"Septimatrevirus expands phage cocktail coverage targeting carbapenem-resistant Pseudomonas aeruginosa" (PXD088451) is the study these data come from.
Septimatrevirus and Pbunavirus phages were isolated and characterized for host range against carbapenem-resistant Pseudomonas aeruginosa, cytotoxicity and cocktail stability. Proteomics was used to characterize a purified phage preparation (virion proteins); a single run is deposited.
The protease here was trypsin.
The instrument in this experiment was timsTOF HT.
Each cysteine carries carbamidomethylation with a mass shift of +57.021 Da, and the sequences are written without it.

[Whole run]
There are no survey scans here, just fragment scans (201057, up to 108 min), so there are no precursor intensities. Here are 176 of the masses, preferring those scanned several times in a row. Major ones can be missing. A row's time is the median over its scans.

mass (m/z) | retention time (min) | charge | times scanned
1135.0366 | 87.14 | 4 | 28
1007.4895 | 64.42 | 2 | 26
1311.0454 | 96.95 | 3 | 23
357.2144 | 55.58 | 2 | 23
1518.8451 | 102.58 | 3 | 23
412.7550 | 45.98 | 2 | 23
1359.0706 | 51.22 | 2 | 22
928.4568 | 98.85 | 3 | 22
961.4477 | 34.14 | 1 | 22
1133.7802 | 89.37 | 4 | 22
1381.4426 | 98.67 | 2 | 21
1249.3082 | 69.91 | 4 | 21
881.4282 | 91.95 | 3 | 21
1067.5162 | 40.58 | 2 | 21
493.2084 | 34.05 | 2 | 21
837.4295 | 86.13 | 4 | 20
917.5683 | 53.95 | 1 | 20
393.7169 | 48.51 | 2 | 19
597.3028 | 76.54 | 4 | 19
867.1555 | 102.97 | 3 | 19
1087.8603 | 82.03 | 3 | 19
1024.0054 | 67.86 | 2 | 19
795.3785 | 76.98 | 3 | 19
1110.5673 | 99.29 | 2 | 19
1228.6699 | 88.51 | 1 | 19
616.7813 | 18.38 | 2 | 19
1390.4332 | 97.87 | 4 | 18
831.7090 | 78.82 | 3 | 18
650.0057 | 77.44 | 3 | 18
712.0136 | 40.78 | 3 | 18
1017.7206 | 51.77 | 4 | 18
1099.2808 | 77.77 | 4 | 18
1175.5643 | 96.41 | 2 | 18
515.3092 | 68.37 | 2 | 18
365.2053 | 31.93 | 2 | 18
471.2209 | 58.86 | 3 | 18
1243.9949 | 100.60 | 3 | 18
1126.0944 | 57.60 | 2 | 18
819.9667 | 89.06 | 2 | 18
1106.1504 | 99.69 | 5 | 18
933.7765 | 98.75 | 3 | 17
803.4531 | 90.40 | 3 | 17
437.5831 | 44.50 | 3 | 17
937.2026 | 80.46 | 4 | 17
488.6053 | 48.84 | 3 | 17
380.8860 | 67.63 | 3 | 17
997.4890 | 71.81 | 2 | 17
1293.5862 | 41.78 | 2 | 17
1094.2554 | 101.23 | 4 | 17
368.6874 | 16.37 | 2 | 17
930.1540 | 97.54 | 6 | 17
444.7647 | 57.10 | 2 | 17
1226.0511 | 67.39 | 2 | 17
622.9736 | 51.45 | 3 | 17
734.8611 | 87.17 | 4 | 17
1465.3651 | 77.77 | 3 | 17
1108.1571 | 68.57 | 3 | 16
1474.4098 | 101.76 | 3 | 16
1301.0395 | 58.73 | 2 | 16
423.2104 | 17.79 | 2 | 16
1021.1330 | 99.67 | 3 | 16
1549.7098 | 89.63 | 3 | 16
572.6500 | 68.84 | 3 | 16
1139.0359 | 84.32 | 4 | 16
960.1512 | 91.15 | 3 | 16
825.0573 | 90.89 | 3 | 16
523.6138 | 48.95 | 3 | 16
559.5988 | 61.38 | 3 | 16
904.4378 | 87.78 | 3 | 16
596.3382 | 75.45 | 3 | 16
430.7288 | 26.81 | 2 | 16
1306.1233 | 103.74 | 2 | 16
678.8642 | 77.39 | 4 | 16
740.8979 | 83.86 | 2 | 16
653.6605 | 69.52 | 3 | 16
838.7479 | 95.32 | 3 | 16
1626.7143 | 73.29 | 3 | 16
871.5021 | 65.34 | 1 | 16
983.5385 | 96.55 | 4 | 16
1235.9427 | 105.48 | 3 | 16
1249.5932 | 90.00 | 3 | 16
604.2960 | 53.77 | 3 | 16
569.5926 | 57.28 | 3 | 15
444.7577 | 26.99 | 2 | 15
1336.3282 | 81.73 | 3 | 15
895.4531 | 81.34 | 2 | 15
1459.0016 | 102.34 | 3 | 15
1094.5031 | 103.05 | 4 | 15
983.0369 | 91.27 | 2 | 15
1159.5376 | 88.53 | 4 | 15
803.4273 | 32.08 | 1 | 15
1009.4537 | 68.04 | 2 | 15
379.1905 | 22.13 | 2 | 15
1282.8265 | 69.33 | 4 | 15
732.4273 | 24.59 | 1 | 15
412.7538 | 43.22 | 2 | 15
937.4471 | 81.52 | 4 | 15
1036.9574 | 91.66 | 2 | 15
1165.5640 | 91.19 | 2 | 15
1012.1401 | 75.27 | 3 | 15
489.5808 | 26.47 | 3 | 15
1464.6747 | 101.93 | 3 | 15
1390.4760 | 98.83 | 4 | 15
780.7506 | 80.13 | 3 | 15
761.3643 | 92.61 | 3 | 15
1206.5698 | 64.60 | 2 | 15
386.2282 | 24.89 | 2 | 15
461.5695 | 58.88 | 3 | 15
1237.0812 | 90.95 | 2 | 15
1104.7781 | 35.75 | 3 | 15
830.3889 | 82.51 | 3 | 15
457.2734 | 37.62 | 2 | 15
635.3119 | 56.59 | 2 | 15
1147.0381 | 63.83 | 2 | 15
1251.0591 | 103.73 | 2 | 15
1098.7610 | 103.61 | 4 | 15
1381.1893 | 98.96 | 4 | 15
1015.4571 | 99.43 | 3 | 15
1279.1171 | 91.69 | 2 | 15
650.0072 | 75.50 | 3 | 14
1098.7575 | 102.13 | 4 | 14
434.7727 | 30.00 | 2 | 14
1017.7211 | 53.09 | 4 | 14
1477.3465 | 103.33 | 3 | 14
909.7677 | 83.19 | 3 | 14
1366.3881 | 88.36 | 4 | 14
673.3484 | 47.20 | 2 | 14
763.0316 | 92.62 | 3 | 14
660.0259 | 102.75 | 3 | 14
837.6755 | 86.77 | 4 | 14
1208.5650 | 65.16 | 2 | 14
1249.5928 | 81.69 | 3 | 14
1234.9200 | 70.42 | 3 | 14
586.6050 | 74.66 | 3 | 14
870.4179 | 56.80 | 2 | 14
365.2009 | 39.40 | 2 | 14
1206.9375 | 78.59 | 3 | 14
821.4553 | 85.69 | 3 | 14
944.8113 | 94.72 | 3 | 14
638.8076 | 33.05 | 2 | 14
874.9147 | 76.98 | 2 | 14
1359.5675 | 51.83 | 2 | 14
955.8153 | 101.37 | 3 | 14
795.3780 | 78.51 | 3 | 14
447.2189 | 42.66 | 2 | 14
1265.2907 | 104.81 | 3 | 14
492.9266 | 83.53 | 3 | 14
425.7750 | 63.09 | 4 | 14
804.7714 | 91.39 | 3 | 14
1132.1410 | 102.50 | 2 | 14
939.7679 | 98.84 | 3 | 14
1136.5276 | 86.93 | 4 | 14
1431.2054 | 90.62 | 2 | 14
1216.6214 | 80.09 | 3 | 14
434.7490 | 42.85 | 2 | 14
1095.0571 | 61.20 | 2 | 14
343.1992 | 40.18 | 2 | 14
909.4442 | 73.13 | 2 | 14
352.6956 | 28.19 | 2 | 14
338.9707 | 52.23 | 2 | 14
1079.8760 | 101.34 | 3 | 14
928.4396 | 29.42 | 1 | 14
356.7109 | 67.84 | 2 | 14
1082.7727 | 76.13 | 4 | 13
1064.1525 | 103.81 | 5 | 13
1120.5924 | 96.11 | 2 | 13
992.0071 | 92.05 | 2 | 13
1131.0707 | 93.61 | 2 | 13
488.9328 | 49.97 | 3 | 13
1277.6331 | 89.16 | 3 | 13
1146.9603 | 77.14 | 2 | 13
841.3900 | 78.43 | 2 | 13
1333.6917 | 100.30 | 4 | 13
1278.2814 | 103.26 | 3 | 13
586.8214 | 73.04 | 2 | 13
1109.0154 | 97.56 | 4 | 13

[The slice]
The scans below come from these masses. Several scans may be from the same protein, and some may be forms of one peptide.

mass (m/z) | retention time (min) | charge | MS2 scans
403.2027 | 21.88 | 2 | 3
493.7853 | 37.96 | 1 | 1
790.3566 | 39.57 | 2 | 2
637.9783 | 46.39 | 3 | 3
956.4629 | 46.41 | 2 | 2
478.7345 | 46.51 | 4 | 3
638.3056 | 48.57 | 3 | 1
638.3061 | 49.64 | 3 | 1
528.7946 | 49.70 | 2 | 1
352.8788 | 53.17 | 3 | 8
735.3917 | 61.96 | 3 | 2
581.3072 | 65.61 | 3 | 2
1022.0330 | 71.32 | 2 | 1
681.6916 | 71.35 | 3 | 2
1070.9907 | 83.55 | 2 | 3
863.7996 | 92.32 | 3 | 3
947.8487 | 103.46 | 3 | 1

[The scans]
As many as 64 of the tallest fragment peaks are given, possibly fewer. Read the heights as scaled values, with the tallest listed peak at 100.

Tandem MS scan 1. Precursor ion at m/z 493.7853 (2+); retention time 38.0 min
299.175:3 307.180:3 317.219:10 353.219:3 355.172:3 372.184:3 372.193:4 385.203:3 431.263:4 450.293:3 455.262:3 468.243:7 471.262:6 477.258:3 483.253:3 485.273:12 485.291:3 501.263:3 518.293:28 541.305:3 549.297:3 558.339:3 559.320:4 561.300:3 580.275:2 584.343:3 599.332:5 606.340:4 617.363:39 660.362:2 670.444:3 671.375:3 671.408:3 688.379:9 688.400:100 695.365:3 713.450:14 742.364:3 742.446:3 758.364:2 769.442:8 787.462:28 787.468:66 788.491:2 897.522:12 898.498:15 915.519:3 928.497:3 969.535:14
Assignments:
| m/z | ion |
|---|---|
| 317.219 | y(3) |
| 431.263 | y(4) |
| 518.293 | y(5) |
| 617.363 | y(6) |
| 688.400 | y(7) |
| 787.468 | y(8) |
| 915.519 | y(9) |
| 299.175 | b(3) |
| 501.263 | y(5)-NH3 |
| 671.375 | y(7)-NH3 |
| 897.522 | y(9)-H2O |
| 898.498 | y(9)-NH3 |
| 485.273 | precursor-NH3++ |
Ranking:
1. AQVAVSNLGK	0.99

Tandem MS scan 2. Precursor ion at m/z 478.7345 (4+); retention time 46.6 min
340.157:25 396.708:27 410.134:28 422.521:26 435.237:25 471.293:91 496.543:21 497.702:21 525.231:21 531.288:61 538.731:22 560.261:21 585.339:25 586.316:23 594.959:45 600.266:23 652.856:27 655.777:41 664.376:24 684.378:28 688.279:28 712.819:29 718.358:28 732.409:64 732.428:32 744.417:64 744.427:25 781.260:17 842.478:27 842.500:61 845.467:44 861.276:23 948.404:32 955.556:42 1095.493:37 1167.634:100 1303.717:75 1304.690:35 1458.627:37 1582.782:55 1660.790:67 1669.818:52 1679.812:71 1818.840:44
Assignments:
| m/z | ion |
|---|---|
| 471.293 | y(4) |
| 585.339 | y(5) |
| 732.409 | y(6) |
| 435.237 | y(7)++ |
| 1167.634 | y(10) |
| 1304.690 | y(11) |
| 652.856 | y(11)++ |
| 1582.782 | y(13) |
| 1669.818 | y(14) |
Ranking:
1. NQSDYHANLHFNPQVK	0.99

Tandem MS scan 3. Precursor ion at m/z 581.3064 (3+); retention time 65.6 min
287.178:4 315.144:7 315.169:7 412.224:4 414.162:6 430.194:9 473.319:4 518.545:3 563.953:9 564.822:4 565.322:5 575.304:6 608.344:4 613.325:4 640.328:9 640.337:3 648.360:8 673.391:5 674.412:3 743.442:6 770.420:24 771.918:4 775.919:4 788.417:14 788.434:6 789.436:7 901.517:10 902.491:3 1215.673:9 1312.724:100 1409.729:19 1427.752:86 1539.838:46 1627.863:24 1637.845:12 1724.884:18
Assignments:
| m/z | ion |
|---|---|
| 473.319 | y(4) |
| 673.391 | y(6) |
| 788.434 | y(7) |
| 901.517 | y(8) |
| 564.822 | y(10)++ |
| 1215.673 | y(11) |
| 608.344 | y(11)++ |
| 1312.724 | y(12) |
| 1427.752 | y(13) |
| 1627.863 | y(15) |
| 315.169 | b(3) |
| 430.194 | b(4) |
| 770.420 | y(7)-H2O |
| 648.360 | y(12)-NH3++ |
| 1409.729 | y(13)-H2O |
| 575.304 | precursor-H2O+++ |
| 414.162 | internal DPSN |
| 640.328 | internal PSNILD |
| 565.322 | y(10)++ iso1 |
Ranking:
1. NSLDPSNILDAEGIRK	0.99

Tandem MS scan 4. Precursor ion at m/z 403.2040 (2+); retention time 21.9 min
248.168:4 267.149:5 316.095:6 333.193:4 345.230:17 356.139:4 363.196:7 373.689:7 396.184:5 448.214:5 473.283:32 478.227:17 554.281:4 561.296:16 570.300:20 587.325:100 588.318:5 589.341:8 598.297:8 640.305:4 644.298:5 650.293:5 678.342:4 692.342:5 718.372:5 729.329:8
Assignments:
| m/z | ion |
|---|---|
| 345.230 | y(3) |
| 473.283 | y(4) |
| 587.325 | y(5) |
| 718.372 | y(6) |
| 570.300 | y(5)-NH3 |
| 316.095 | b(3)-NH3 |
Ranking:
1. SMNQVAR	0.85
2. something unlisted	0.15

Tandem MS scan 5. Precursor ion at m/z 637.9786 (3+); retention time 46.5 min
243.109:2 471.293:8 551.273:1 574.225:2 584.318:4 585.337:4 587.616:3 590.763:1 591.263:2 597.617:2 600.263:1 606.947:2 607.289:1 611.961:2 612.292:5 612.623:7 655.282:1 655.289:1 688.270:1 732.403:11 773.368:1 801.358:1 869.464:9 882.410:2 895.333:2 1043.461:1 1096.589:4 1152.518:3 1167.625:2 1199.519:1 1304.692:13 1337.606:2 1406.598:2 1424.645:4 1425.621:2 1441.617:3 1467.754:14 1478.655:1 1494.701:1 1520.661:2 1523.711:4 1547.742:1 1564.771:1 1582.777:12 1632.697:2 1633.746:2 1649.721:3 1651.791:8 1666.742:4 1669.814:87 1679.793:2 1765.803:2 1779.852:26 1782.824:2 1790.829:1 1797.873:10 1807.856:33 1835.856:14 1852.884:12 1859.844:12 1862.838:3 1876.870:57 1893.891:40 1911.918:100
The same neutral mass as scan 2, at another charge and at about the same time. Shared peaks include scan 2's y(4), y(5), y(6), y(10), y(11), y(13) and y(14).
Assignments:
| m/z | ion |
|---|---|
| 471.293 | y(4) |
| 585.337 | y(5) |
| 732.403 | y(6) |
| 869.464 | y(7) |
| 1096.589 | y(9) |
| 1167.625 | y(10) |
| 584.318 | y(10)++ |
| 1304.692 | y(11) |
| 1467.754 | y(12) |
| 1582.777 | y(13) |
| 1669.814 | y(14) |
| 1797.873 | y(15) |
| 243.109 | b(2) |
| 1043.461 | b(9) |
| 590.763 | b(10)++ |
| 1441.617 | b(12) |
| 1666.742 | b(14) |
| 1765.803 | b(15) |
| 1564.771 | y(13)-H2O |
| 1651.791 | y(14)-H2O |
| 1779.852 | y(15)-H2O |
| 655.289 | b(11)-H2O++ |
| 1520.661 | b(13)-H2O |
| 1649.721 | b(14)-NH3 |
| 1911.918 | precursor |
Ranking:
1. NQSDYHANLHFNPQVK	0.99

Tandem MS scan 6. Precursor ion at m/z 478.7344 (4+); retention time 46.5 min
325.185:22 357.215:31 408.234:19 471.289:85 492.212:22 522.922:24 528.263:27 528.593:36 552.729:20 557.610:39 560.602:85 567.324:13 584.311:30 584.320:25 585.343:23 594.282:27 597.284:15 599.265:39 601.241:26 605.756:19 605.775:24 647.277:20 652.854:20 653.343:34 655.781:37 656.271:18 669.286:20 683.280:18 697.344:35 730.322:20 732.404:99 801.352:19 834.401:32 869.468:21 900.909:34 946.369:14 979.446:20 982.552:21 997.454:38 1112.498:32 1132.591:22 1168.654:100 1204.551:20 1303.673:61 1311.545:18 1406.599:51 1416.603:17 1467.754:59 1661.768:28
Same precursor as scan 2 and at about the same time. The peaks in common include that scan's y(4), y(5), y(6) and y(11)++.
Assignments:
| m/z | ion |
|---|---|
| 471.289 | y(4) |
| 585.343 | y(5) |
| 732.404 | y(6) |
| 869.468 | y(7) |
| 982.552 | y(8) |
| 584.320 | y(10)++ |
| 652.854 | y(11)++ |
| 1467.754 | y(12) |
| 528.263 | y(13)+++ |
| 357.215 | y(3)-NH3 |
| 655.781 | b(11)-NH3++ |
| 528.593 | y(13)+++ iso1 |
Ranking:
1. NQSDYHANLHFNPQVK	0.99

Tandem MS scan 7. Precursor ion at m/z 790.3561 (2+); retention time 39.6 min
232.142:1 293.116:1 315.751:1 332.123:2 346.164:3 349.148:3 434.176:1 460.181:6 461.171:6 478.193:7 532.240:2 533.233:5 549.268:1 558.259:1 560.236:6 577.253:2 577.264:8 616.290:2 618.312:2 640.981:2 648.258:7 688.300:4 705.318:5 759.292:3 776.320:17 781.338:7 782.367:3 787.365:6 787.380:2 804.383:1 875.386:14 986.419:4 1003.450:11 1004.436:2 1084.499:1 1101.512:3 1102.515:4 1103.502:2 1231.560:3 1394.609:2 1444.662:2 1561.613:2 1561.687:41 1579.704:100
Assignments:
| m/z | ion |
|---|---|
| 232.142 | y(2) |
| 533.233 | y(5) |
| 648.258 | y(6) |
| 776.320 | y(7) |
| 875.386 | y(8) |
| 1003.450 | y(9) |
| 1102.515 | y(10) |
| 1231.560 | y(11) |
| 616.290 | y(11)++ |
| 1394.609 | y(12) |
| 349.148 | b(3) |
| 478.193 | b(4) |
| 577.264 | b(5) |
| 705.318 | b(6) |
| 804.383 | b(7) |
| 759.292 | y(7)-NH3 |
| 986.419 | y(9)-NH3 |
| 1084.499 | y(10)-H2O |
| 332.123 | b(3)-NH3 |
| 460.181 | b(4)-H2O |
| 461.171 | b(4)-NH3 |
| 560.236 | b(5)-NH3 |
| 688.300 | b(6)-NH3 |
| 787.365 | b(7)-NH3 |
| 549.268 | a(5) |
| 781.338 | precursor-H2O++ |
| 1579.704 | precursor |
| 293.116 | internal YE |
Ranking:
1. QGYEVQVQDGEDGR	0.99

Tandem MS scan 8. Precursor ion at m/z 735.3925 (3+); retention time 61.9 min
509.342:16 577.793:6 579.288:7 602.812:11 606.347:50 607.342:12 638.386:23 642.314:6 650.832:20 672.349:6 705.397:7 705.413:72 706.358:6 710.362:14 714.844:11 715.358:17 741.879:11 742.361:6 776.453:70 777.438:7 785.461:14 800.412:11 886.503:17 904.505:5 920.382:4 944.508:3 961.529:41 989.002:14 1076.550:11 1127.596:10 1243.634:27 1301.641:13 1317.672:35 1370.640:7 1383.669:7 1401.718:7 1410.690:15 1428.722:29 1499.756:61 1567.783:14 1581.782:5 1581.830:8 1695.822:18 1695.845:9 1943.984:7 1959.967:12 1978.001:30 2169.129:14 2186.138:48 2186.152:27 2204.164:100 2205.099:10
Assignments:
| m/z | ion |
|---|---|
| 606.347 | y(6) |
| 705.413 | y(7) |
| 776.453 | y(8) |
| 904.505 | y(9) |
| 961.529 | y(10) |
| 1076.550 | y(11) |
| 602.812 | y(12)++ |
| 710.362 | y(14)++ |
| 1695.822 | y(16) |
| 989.002 | y(19)++ |
| 509.342 | b(5) |
| 638.386 | b(6) |
| 785.461 | b(7) |
| 886.503 | b(8) |
| 1243.634 | b(11) |
| 650.832 | b(12)++ |
| 1428.722 | b(13) |
| 1499.756 | b(14) |
| 944.508 | y(10)-NH3 |
| 1301.641 | y(13)-NH3 |
| 1401.718 | y(14)-H2O |
| 1959.967 | y(19)-NH3 |
| 642.314 | b(12)-NH3++ |
| 1410.690 | b(13)-H2O |
| 706.358 | b(13)-NH3++ |
| 741.879 | b(14)-NH3++ |
| 1581.782 | b(15)-NH3 |
| 2204.164 | precursor |
Ranking:
1. KVPALEFTNQDGQAVSTASLK	0.99

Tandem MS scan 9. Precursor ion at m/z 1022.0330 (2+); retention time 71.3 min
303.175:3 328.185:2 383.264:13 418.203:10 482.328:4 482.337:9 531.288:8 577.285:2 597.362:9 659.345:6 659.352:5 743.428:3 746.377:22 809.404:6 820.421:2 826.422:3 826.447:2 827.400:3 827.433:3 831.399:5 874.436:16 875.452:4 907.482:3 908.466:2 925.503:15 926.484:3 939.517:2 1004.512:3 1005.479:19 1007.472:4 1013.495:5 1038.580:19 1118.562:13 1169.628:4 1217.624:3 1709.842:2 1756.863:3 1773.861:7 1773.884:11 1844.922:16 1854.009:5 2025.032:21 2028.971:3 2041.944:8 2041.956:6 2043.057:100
Assignments:
| m/z | ion |
|---|---|
| 303.175 | y(2) |
| 418.203 | y(3) |
| 531.288 | y(4) |
| 659.345 | y(5) |
| 746.377 | y(6) |
| 874.436 | y(7) |
| 1005.479 | y(8) |
| 1118.562 | y(9) |
| 1217.624 | y(10) |
| 1773.884 | y(15) |
| 1844.922 | y(16) |
| 383.264 | b(4) |
| 482.337 | b(5) |
| 597.362 | b(6) |
| 826.422 | b(8) |
| 925.503 | b(9) |
| 1038.580 | b(10) |
| 1169.628 | b(11) |
| 1756.863 | y(15)-NH3 |
| 809.404 | b(8)-NH3 |
| 907.482 | b(9)-H2O |
| 908.466 | b(9)-NH3 |
| 2043.057 | precursor |
| 328.185 | internal IVD |
| 827.433 | b(8) iso1 |
Ranking:
1. VVAIVDNDVIMQSQLDQR	0.99

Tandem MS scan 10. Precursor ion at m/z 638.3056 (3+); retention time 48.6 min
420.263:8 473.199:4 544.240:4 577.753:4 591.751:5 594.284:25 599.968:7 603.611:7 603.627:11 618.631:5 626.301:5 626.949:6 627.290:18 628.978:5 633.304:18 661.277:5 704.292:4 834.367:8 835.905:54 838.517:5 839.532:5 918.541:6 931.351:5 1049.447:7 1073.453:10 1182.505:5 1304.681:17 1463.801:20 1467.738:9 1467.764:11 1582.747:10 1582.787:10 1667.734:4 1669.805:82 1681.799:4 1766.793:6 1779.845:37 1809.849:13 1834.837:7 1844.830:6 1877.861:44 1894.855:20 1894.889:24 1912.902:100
Assignments: nothing assigned
Ranking: unassigned

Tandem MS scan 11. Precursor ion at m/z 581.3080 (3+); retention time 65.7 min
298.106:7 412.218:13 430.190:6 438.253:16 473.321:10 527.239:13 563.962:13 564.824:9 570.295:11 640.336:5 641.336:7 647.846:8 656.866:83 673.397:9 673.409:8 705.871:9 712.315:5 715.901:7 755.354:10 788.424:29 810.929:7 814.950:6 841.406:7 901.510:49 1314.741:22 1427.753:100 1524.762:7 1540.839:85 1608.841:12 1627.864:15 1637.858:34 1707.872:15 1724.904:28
Same precursor as scan 3 and at about the same time. Shared peaks include scan 3's b(4), y(4), y(6), y(7), y(8), y(10)++, y(13) and y(15).
Assignments:
| m/z | ion |
|---|---|
| 473.321 | y(4) |
| 673.397 | y(6) |
| 788.424 | y(7) |
| 901.510 | y(8) |
| 564.824 | y(10)++ |
| 656.866 | y(12)++ |
| 1427.753 | y(13) |
| 1540.839 | y(14) |
| 1627.864 | y(15) |
| 430.190 | b(4) |
| 527.239 | b(5) |
| 841.406 | b(8) |
| 705.871 | y(13)-NH3++ |
| 412.218 | internal PSNI |
Ranking:
1. NSLDPSNILDAEGIRK	0.99

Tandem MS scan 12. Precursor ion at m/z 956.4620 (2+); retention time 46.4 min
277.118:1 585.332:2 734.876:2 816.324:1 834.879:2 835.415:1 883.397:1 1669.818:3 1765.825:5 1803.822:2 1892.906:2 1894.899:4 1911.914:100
Same neutral mass as scan 5, in a different charge state and at about the same time. The peaks in common include that scan's b(15), y(5) and y(14).
Assignments:
| m/z | ion |
|---|---|
| 585.332 | y(5) |
| 1669.818 | y(14) |
| 835.415 | y(14)++ |
| 816.324 | b(7) |
| 1765.825 | b(15) |
| 883.397 | b(15)++ |
| 1911.914 | precursor |
Ranking:
1. NQSDYHANLHFNPQVK	0.90

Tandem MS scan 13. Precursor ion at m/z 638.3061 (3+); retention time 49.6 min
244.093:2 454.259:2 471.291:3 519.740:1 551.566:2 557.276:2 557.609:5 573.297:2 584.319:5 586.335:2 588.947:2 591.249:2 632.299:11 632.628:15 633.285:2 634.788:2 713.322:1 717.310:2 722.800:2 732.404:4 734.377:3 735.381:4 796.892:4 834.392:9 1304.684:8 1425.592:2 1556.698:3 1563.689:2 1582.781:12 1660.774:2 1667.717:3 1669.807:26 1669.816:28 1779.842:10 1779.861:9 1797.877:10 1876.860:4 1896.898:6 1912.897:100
Relative to scan 5, the neutral mass is about 0.98 Da heavier. Shared peaks include scan 5's y(4), y(6), y(10)++, y(11), y(13), y(14) and y(15). Moved by the same mass, divided by the ion's charge: that scan's b(2) to 244.093, b(10)++ to 591.249, b(14) to 1667.717.
Assignments:
| m/z | ion |
|---|---|
| 471.291 | y(4) |
| 732.404 | y(6) |
| 584.319 | y(10)++ |
| 1304.684 | y(11) |
| 734.377 | y(12)++ |
| 1582.781 | y(13) |
| 1669.807 | y(14) |
| 557.276 | y(14)+++ |
| 1797.877 | y(15) |
| 244.093 | b(2) |
| 591.249 | b(10)++ |
| 1667.717 | b(14) |
| 1779.861 | y(15)-H2O |
| 1425.592 | b(12)-NH3 |
| 632.299 | precursor-H2O+++ |
| 632.628 | precursor-NH3+++ |
| 1912.897 | precursor |
Ranking:
1. N(+0.98)QSDYHANLHFNPQVK	0.80
2. NQ(+0.98)SDYHANLHFNPQVK	0.15

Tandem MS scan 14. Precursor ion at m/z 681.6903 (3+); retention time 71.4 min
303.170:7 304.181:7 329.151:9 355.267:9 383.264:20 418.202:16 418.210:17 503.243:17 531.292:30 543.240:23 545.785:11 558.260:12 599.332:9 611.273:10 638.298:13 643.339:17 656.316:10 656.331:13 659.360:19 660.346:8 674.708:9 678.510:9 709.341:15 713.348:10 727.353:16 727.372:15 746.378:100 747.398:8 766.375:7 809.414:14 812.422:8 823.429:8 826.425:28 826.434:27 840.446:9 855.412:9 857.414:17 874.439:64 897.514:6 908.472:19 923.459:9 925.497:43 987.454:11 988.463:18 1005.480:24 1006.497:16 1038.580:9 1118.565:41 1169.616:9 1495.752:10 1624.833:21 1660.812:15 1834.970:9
Same neutral mass as scan 9, at another charge and at about the same time. The peaks in common include that scan's b(11), y(3), y(4), y(5), y(6), y(7), y(8) and y(9).
Assignments:
| m/z | ion |
|---|---|
| 418.202 | y(3) |
| 531.292 | y(4) |
| 659.360 | y(5) |
| 746.378 | y(6) |
| 874.439 | y(7) |
| 1005.480 | y(8) |
| 503.243 | y(8)++ |
| 1118.565 | y(9) |
| 1660.812 | y(14) |
| 383.264 | b(4) |
| 826.434 | b(8) |
| 925.497 | b(9) |
| 1038.580 | b(10) |
| 1169.616 | b(11) |
| 857.414 | y(7)-NH3 |
| 987.454 | y(8)-H2O |
| 988.463 | y(8)-NH3 |
| 809.414 | b(8)-NH3 |
| 908.472 | b(9)-NH3 |
| 1495.752 | b(14)-NH3 |
Ranking:
1. VVAIVDNDVIMQSQLDQR	0.99

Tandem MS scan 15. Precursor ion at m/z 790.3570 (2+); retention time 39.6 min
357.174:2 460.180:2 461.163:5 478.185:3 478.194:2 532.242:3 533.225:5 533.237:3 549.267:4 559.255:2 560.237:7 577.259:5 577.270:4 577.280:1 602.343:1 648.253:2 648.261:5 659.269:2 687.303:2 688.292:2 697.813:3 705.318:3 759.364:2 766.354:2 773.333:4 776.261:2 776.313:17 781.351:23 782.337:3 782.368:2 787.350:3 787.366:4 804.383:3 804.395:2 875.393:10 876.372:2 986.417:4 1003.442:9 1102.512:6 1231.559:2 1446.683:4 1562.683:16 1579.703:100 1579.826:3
Same precursor as scan 7 and at about the same time. Recurring here: that scan's b(7), y(5), y(6), y(7), y(8), y(9), y(10) and y(11).
Assignments:
| m/z | ion |
|---|---|
| 533.237 | y(5) |
| 648.261 | y(6) |
| 776.313 | y(7) |
| 875.393 | y(8) |
| 1003.442 | y(9) |
| 1102.512 | y(10) |
| 1231.559 | y(11) |
| 697.813 | y(12)++ |
| 478.194 | b(4) |
| 577.259 | b(5) |
| 705.318 | b(6) |
| 804.383 | b(7) |
| 986.417 | y(9)-NH3 |
| 460.180 | b(4)-H2O |
| 461.163 | b(4)-NH3 |
| 559.255 | b(5)-H2O |
| 560.237 | b(5)-NH3 |
| 687.303 | b(6)-H2O |
| 688.292 | b(6)-NH3 |
| 787.366 | b(7)-NH3 |
| 549.267 | a(5) |
| 781.351 | precursor-H2O++ |
| 1579.703 | precursor |
Ranking:
1. QGYEVQVQDGEDGR	0.99

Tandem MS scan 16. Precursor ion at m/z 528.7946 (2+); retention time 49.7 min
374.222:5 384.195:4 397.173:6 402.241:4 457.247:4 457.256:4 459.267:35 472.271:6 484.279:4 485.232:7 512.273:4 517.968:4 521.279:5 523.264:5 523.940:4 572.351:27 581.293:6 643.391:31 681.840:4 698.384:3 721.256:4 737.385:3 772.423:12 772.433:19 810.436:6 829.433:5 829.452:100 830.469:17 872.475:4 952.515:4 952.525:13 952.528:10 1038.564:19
Assignments:
| m/z | ion |
|---|---|
| 402.241 | y(4) |
| 459.267 | y(5) |
| 572.351 | y(6) |
| 643.391 | y(7) |
| 772.433 | y(8) |
| 829.452 | y(9) |
| 485.232 | b(5) |
| 397.173 | b(4)-NH3 |
| 581.293 | b(6)-NH3 |
| 737.385 | b(8)-NH3 |
Ranking:
1. NIGEALGVGAR	0.99

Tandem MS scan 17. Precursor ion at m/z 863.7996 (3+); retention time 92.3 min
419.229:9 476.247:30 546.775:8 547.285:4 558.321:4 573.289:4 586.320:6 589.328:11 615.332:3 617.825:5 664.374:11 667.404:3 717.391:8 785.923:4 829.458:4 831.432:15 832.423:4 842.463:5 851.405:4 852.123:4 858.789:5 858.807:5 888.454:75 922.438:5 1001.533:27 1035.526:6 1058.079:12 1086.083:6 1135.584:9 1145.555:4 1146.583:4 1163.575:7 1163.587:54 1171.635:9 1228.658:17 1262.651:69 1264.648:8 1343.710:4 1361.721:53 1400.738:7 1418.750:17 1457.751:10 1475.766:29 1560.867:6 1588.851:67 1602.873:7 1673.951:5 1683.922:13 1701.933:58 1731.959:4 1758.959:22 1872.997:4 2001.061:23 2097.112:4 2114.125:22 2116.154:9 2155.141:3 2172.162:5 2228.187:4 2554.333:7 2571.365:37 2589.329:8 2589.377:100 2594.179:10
Assignments:
| m/z | ion |
|---|---|
| 419.229 | y(5) |
| 476.247 | y(6) |
| 589.328 | y(7) |
| 717.391 | y(8) |
| 831.432 | y(9) |
| 888.454 | y(10) |
| 1001.533 | y(11) |
| 1171.635 | y(13) |
| 586.320 | y(13)++ |
| 1228.658 | y(14) |
| 664.374 | y(15)++ |
| 851.405 | b(8) |
| 922.438 | b(9) |
| 1035.526 | b(10) |
| 546.775 | b(11)++ |
| 1163.575 | b(12) |
| 1262.651 | b(13) |
| 1361.721 | b(14) |
| 1418.750 | b(15) |
| 1475.766 | b(16) |
| 1588.851 | b(17) |
| 1701.933 | b(18) |
| 1758.959 | b(19) |
| 1872.997 | b(20) |
| 2001.061 | b(21) |
| 2114.125 | b(22) |
| 1086.083 | b(23)++ |
| 2228.187 | b(24) |
| 1145.555 | b(12)-H2O |
| 573.289 | b(12)-H2O++ |
| 1343.710 | b(14)-H2O |
| 1400.738 | b(15)-H2O |
| 1457.751 | b(16)-H2O |
| 785.923 | b(17)-H2O++ |
| 1683.922 | b(18)-H2O |
| 842.463 | b(18)-H2O++ |
| 2097.112 | b(22)-NH3 |
| 1135.584 | a(12) |
| 2589.377 | precursor |
Ranking:
1. DQHQIAGTAIGAVVGGLLGNQIGGGTGK	0.99

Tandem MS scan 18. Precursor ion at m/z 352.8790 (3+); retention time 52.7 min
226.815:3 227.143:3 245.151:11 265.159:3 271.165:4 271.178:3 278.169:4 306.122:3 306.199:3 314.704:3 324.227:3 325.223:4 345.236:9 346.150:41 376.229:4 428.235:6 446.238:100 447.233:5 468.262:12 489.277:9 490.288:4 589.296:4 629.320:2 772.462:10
Assignments: nothing assigned
Ranking: unassigned

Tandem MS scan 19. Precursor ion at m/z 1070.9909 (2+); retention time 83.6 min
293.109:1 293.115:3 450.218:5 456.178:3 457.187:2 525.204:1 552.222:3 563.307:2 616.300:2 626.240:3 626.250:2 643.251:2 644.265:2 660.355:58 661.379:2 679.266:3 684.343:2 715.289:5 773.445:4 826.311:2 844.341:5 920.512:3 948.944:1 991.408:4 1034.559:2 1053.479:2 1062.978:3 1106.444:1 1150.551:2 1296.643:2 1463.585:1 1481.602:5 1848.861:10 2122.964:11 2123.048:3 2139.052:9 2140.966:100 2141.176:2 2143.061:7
Assignments:
| m/z | ion |
|---|---|
| 450.218 | y(4) |
| 563.307 | y(5) |
| 660.355 | y(6) |
| 773.445 | y(7) |
| 920.512 | y(8) |
| 1150.551 | y(10) |
| 1848.861 | y(16) |
| 293.115 | b(2) |
| 456.178 | b(3) |
| 644.265 | b(5) |
| 715.289 | b(6) |
| 844.341 | b(7) |
| 991.408 | b(8) |
| 1106.444 | b(9) |
| 1481.602 | b(12) |
| 525.204 | b(4)-H2O |
| 626.250 | b(5)-H2O |
| 826.311 | b(7)-H2O |
| 1463.585 | b(12)-H2O |
| 2140.966 | precursor |
Ranking:
1. YEYSTAEFDDFIPLSESK	0.99

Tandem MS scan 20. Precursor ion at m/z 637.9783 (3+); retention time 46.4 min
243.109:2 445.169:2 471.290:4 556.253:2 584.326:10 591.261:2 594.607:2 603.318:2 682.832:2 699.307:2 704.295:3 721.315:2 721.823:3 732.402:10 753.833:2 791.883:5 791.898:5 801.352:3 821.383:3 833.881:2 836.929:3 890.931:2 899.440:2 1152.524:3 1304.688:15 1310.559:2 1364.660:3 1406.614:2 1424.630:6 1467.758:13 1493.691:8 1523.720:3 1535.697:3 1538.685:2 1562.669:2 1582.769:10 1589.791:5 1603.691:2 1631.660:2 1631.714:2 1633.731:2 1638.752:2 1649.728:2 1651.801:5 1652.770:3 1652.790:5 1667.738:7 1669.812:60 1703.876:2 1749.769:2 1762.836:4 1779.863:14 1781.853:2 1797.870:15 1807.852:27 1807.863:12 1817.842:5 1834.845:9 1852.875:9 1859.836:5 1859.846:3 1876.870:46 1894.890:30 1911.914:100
Same precursor as scan 5 and at about the same time. Shared peaks include that scan's y(4), y(6), y(10)++, y(11), y(12), y(13), y(14) and y(15).
Assignments:
| m/z | ion |
|---|---|
| 471.290 | y(4) |
| 732.402 | y(6) |
| 584.326 | y(10)++ |
| 1304.688 | y(11) |
| 1467.758 | y(12) |
| 1582.769 | y(13) |
| 791.898 | y(13)++ |
| 1669.812 | y(14) |
| 1797.870 | y(15) |
| 899.440 | y(15)++ |
| 243.109 | b(2) |
| 445.169 | b(4) |
| 721.315 | b(12)++ |
| 1538.685 | b(13) |
| 833.881 | b(14)++ |
| 1651.801 | y(14)-H2O |
| 1652.790 | y(14)-NH3 |
| 1779.863 | y(15)-H2O |
| 890.931 | y(15)-NH3++ |
| 1310.559 | b(11)-NH3 |
| 1649.728 | b(14)-NH3 |
| 1911.914 | precursor |
| 721.823 | b(12)++ iso1 |
Ranking:
1. NQSDYHANLHFNPQVK	0.99

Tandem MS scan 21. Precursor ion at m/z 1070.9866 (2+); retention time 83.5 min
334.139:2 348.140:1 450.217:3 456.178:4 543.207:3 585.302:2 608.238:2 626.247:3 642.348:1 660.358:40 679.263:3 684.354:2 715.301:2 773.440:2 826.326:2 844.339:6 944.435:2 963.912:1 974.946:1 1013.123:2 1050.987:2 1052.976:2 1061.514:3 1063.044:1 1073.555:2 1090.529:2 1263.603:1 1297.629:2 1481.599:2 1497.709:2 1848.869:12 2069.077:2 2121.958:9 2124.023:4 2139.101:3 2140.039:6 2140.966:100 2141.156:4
The same precursor as scan 19 and at about the same time. Shared peaks include that scan's b(3), b(6), b(7), b(12), y(4), y(6), y(7) and y(16).
Assignments:
| m/z | ion |
|---|---|
| 450.217 | y(4) |
| 660.358 | y(6) |
| 773.440 | y(7) |
| 1297.629 | y(11) |
| 1497.709 | y(13) |
| 1848.869 | y(16) |
| 456.178 | b(3) |
| 543.207 | b(4) |
| 715.301 | b(6) |
| 844.339 | b(7) |
| 1481.599 | b(12) |
| 642.348 | y(6)-H2O |
| 626.247 | b(5)-H2O |
| 826.326 | b(7)-H2O |
| 2140.966 | precursor |
Ranking:
1. YEYSTAEFDDFIPLSESK	0.99

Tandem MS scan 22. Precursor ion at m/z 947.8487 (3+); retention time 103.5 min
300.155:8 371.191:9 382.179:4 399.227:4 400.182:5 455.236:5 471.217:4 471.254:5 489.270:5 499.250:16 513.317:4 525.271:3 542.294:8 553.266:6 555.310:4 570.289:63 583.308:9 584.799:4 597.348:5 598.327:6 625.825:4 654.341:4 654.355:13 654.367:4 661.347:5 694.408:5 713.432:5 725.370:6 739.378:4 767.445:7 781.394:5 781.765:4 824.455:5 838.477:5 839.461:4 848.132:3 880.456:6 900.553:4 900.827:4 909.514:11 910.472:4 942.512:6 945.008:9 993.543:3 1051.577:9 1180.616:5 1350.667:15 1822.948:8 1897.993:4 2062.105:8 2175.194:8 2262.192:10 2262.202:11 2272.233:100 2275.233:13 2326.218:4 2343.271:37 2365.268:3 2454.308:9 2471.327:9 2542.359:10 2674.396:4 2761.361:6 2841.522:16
Assignments:
| m/z | ion |
|---|---|
| 654.355 | y(6) |
| 767.445 | y(7) |
| 838.477 | y(8) |
| 909.514 | y(9) |
| 2062.105 | y(21) |
| 2175.194 | y(22) |
| 2272.233 | y(23) |
| 2343.271 | y(24) |
| 2471.327 | y(25) |
| 2542.359 | y(26) |
| 848.132 | y(26)+++ |
| 300.155 | b(3) |
| 371.191 | b(4) |
| 499.250 | b(5) |
| 570.289 | b(6) |
| 1350.667 | b(14) |
| 2326.218 | y(24)-NH3 |
| 2454.308 | y(25)-NH3 |
| 553.266 | b(6)-NH3 |
| 471.254 | a(5) |
| 542.294 | a(6) |
| 2841.522 | precursor |
| 399.227 | internal VLGE |
| 400.182 | internal EAQA |
Ranking:
1. AVEAQAPLGDAQQAVLGEALAAIGELHAK	0.90

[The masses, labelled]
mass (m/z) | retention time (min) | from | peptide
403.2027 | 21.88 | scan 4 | SMNQVAR
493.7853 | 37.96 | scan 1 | AQVAVSNLGK
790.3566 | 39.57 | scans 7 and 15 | QGYEVQVQDGEDGR
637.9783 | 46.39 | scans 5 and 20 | NQSDYHANLHFNPQVK
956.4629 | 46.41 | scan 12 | NQSDYHANLHFNPQVK
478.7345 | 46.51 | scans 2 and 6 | NQSDYHANLHFNPQVK
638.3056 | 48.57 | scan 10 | unknown
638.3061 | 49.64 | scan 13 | N(+0.98)QSDYHANLHFNPQVK (site uncertain)
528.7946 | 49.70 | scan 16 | NIGEALGVGAR
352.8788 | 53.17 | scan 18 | unknown
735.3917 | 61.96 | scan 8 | KVPALEFTNQDGQAVSTASLK
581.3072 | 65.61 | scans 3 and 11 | NSLDPSNILDAEGIRK
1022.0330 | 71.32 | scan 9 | VVAIVDNDVIMQSQLDQR
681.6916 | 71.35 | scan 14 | VVAIVDNDVIMQSQLDQR
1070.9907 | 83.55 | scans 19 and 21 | YEYSTAEFDDFIPLSESK
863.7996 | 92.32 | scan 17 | DQHQIAGTAIGAVVGGLLGNQIGGGTGK
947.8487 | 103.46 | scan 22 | AVEAQAPLGDAQQAVLGEALAAIGELHAK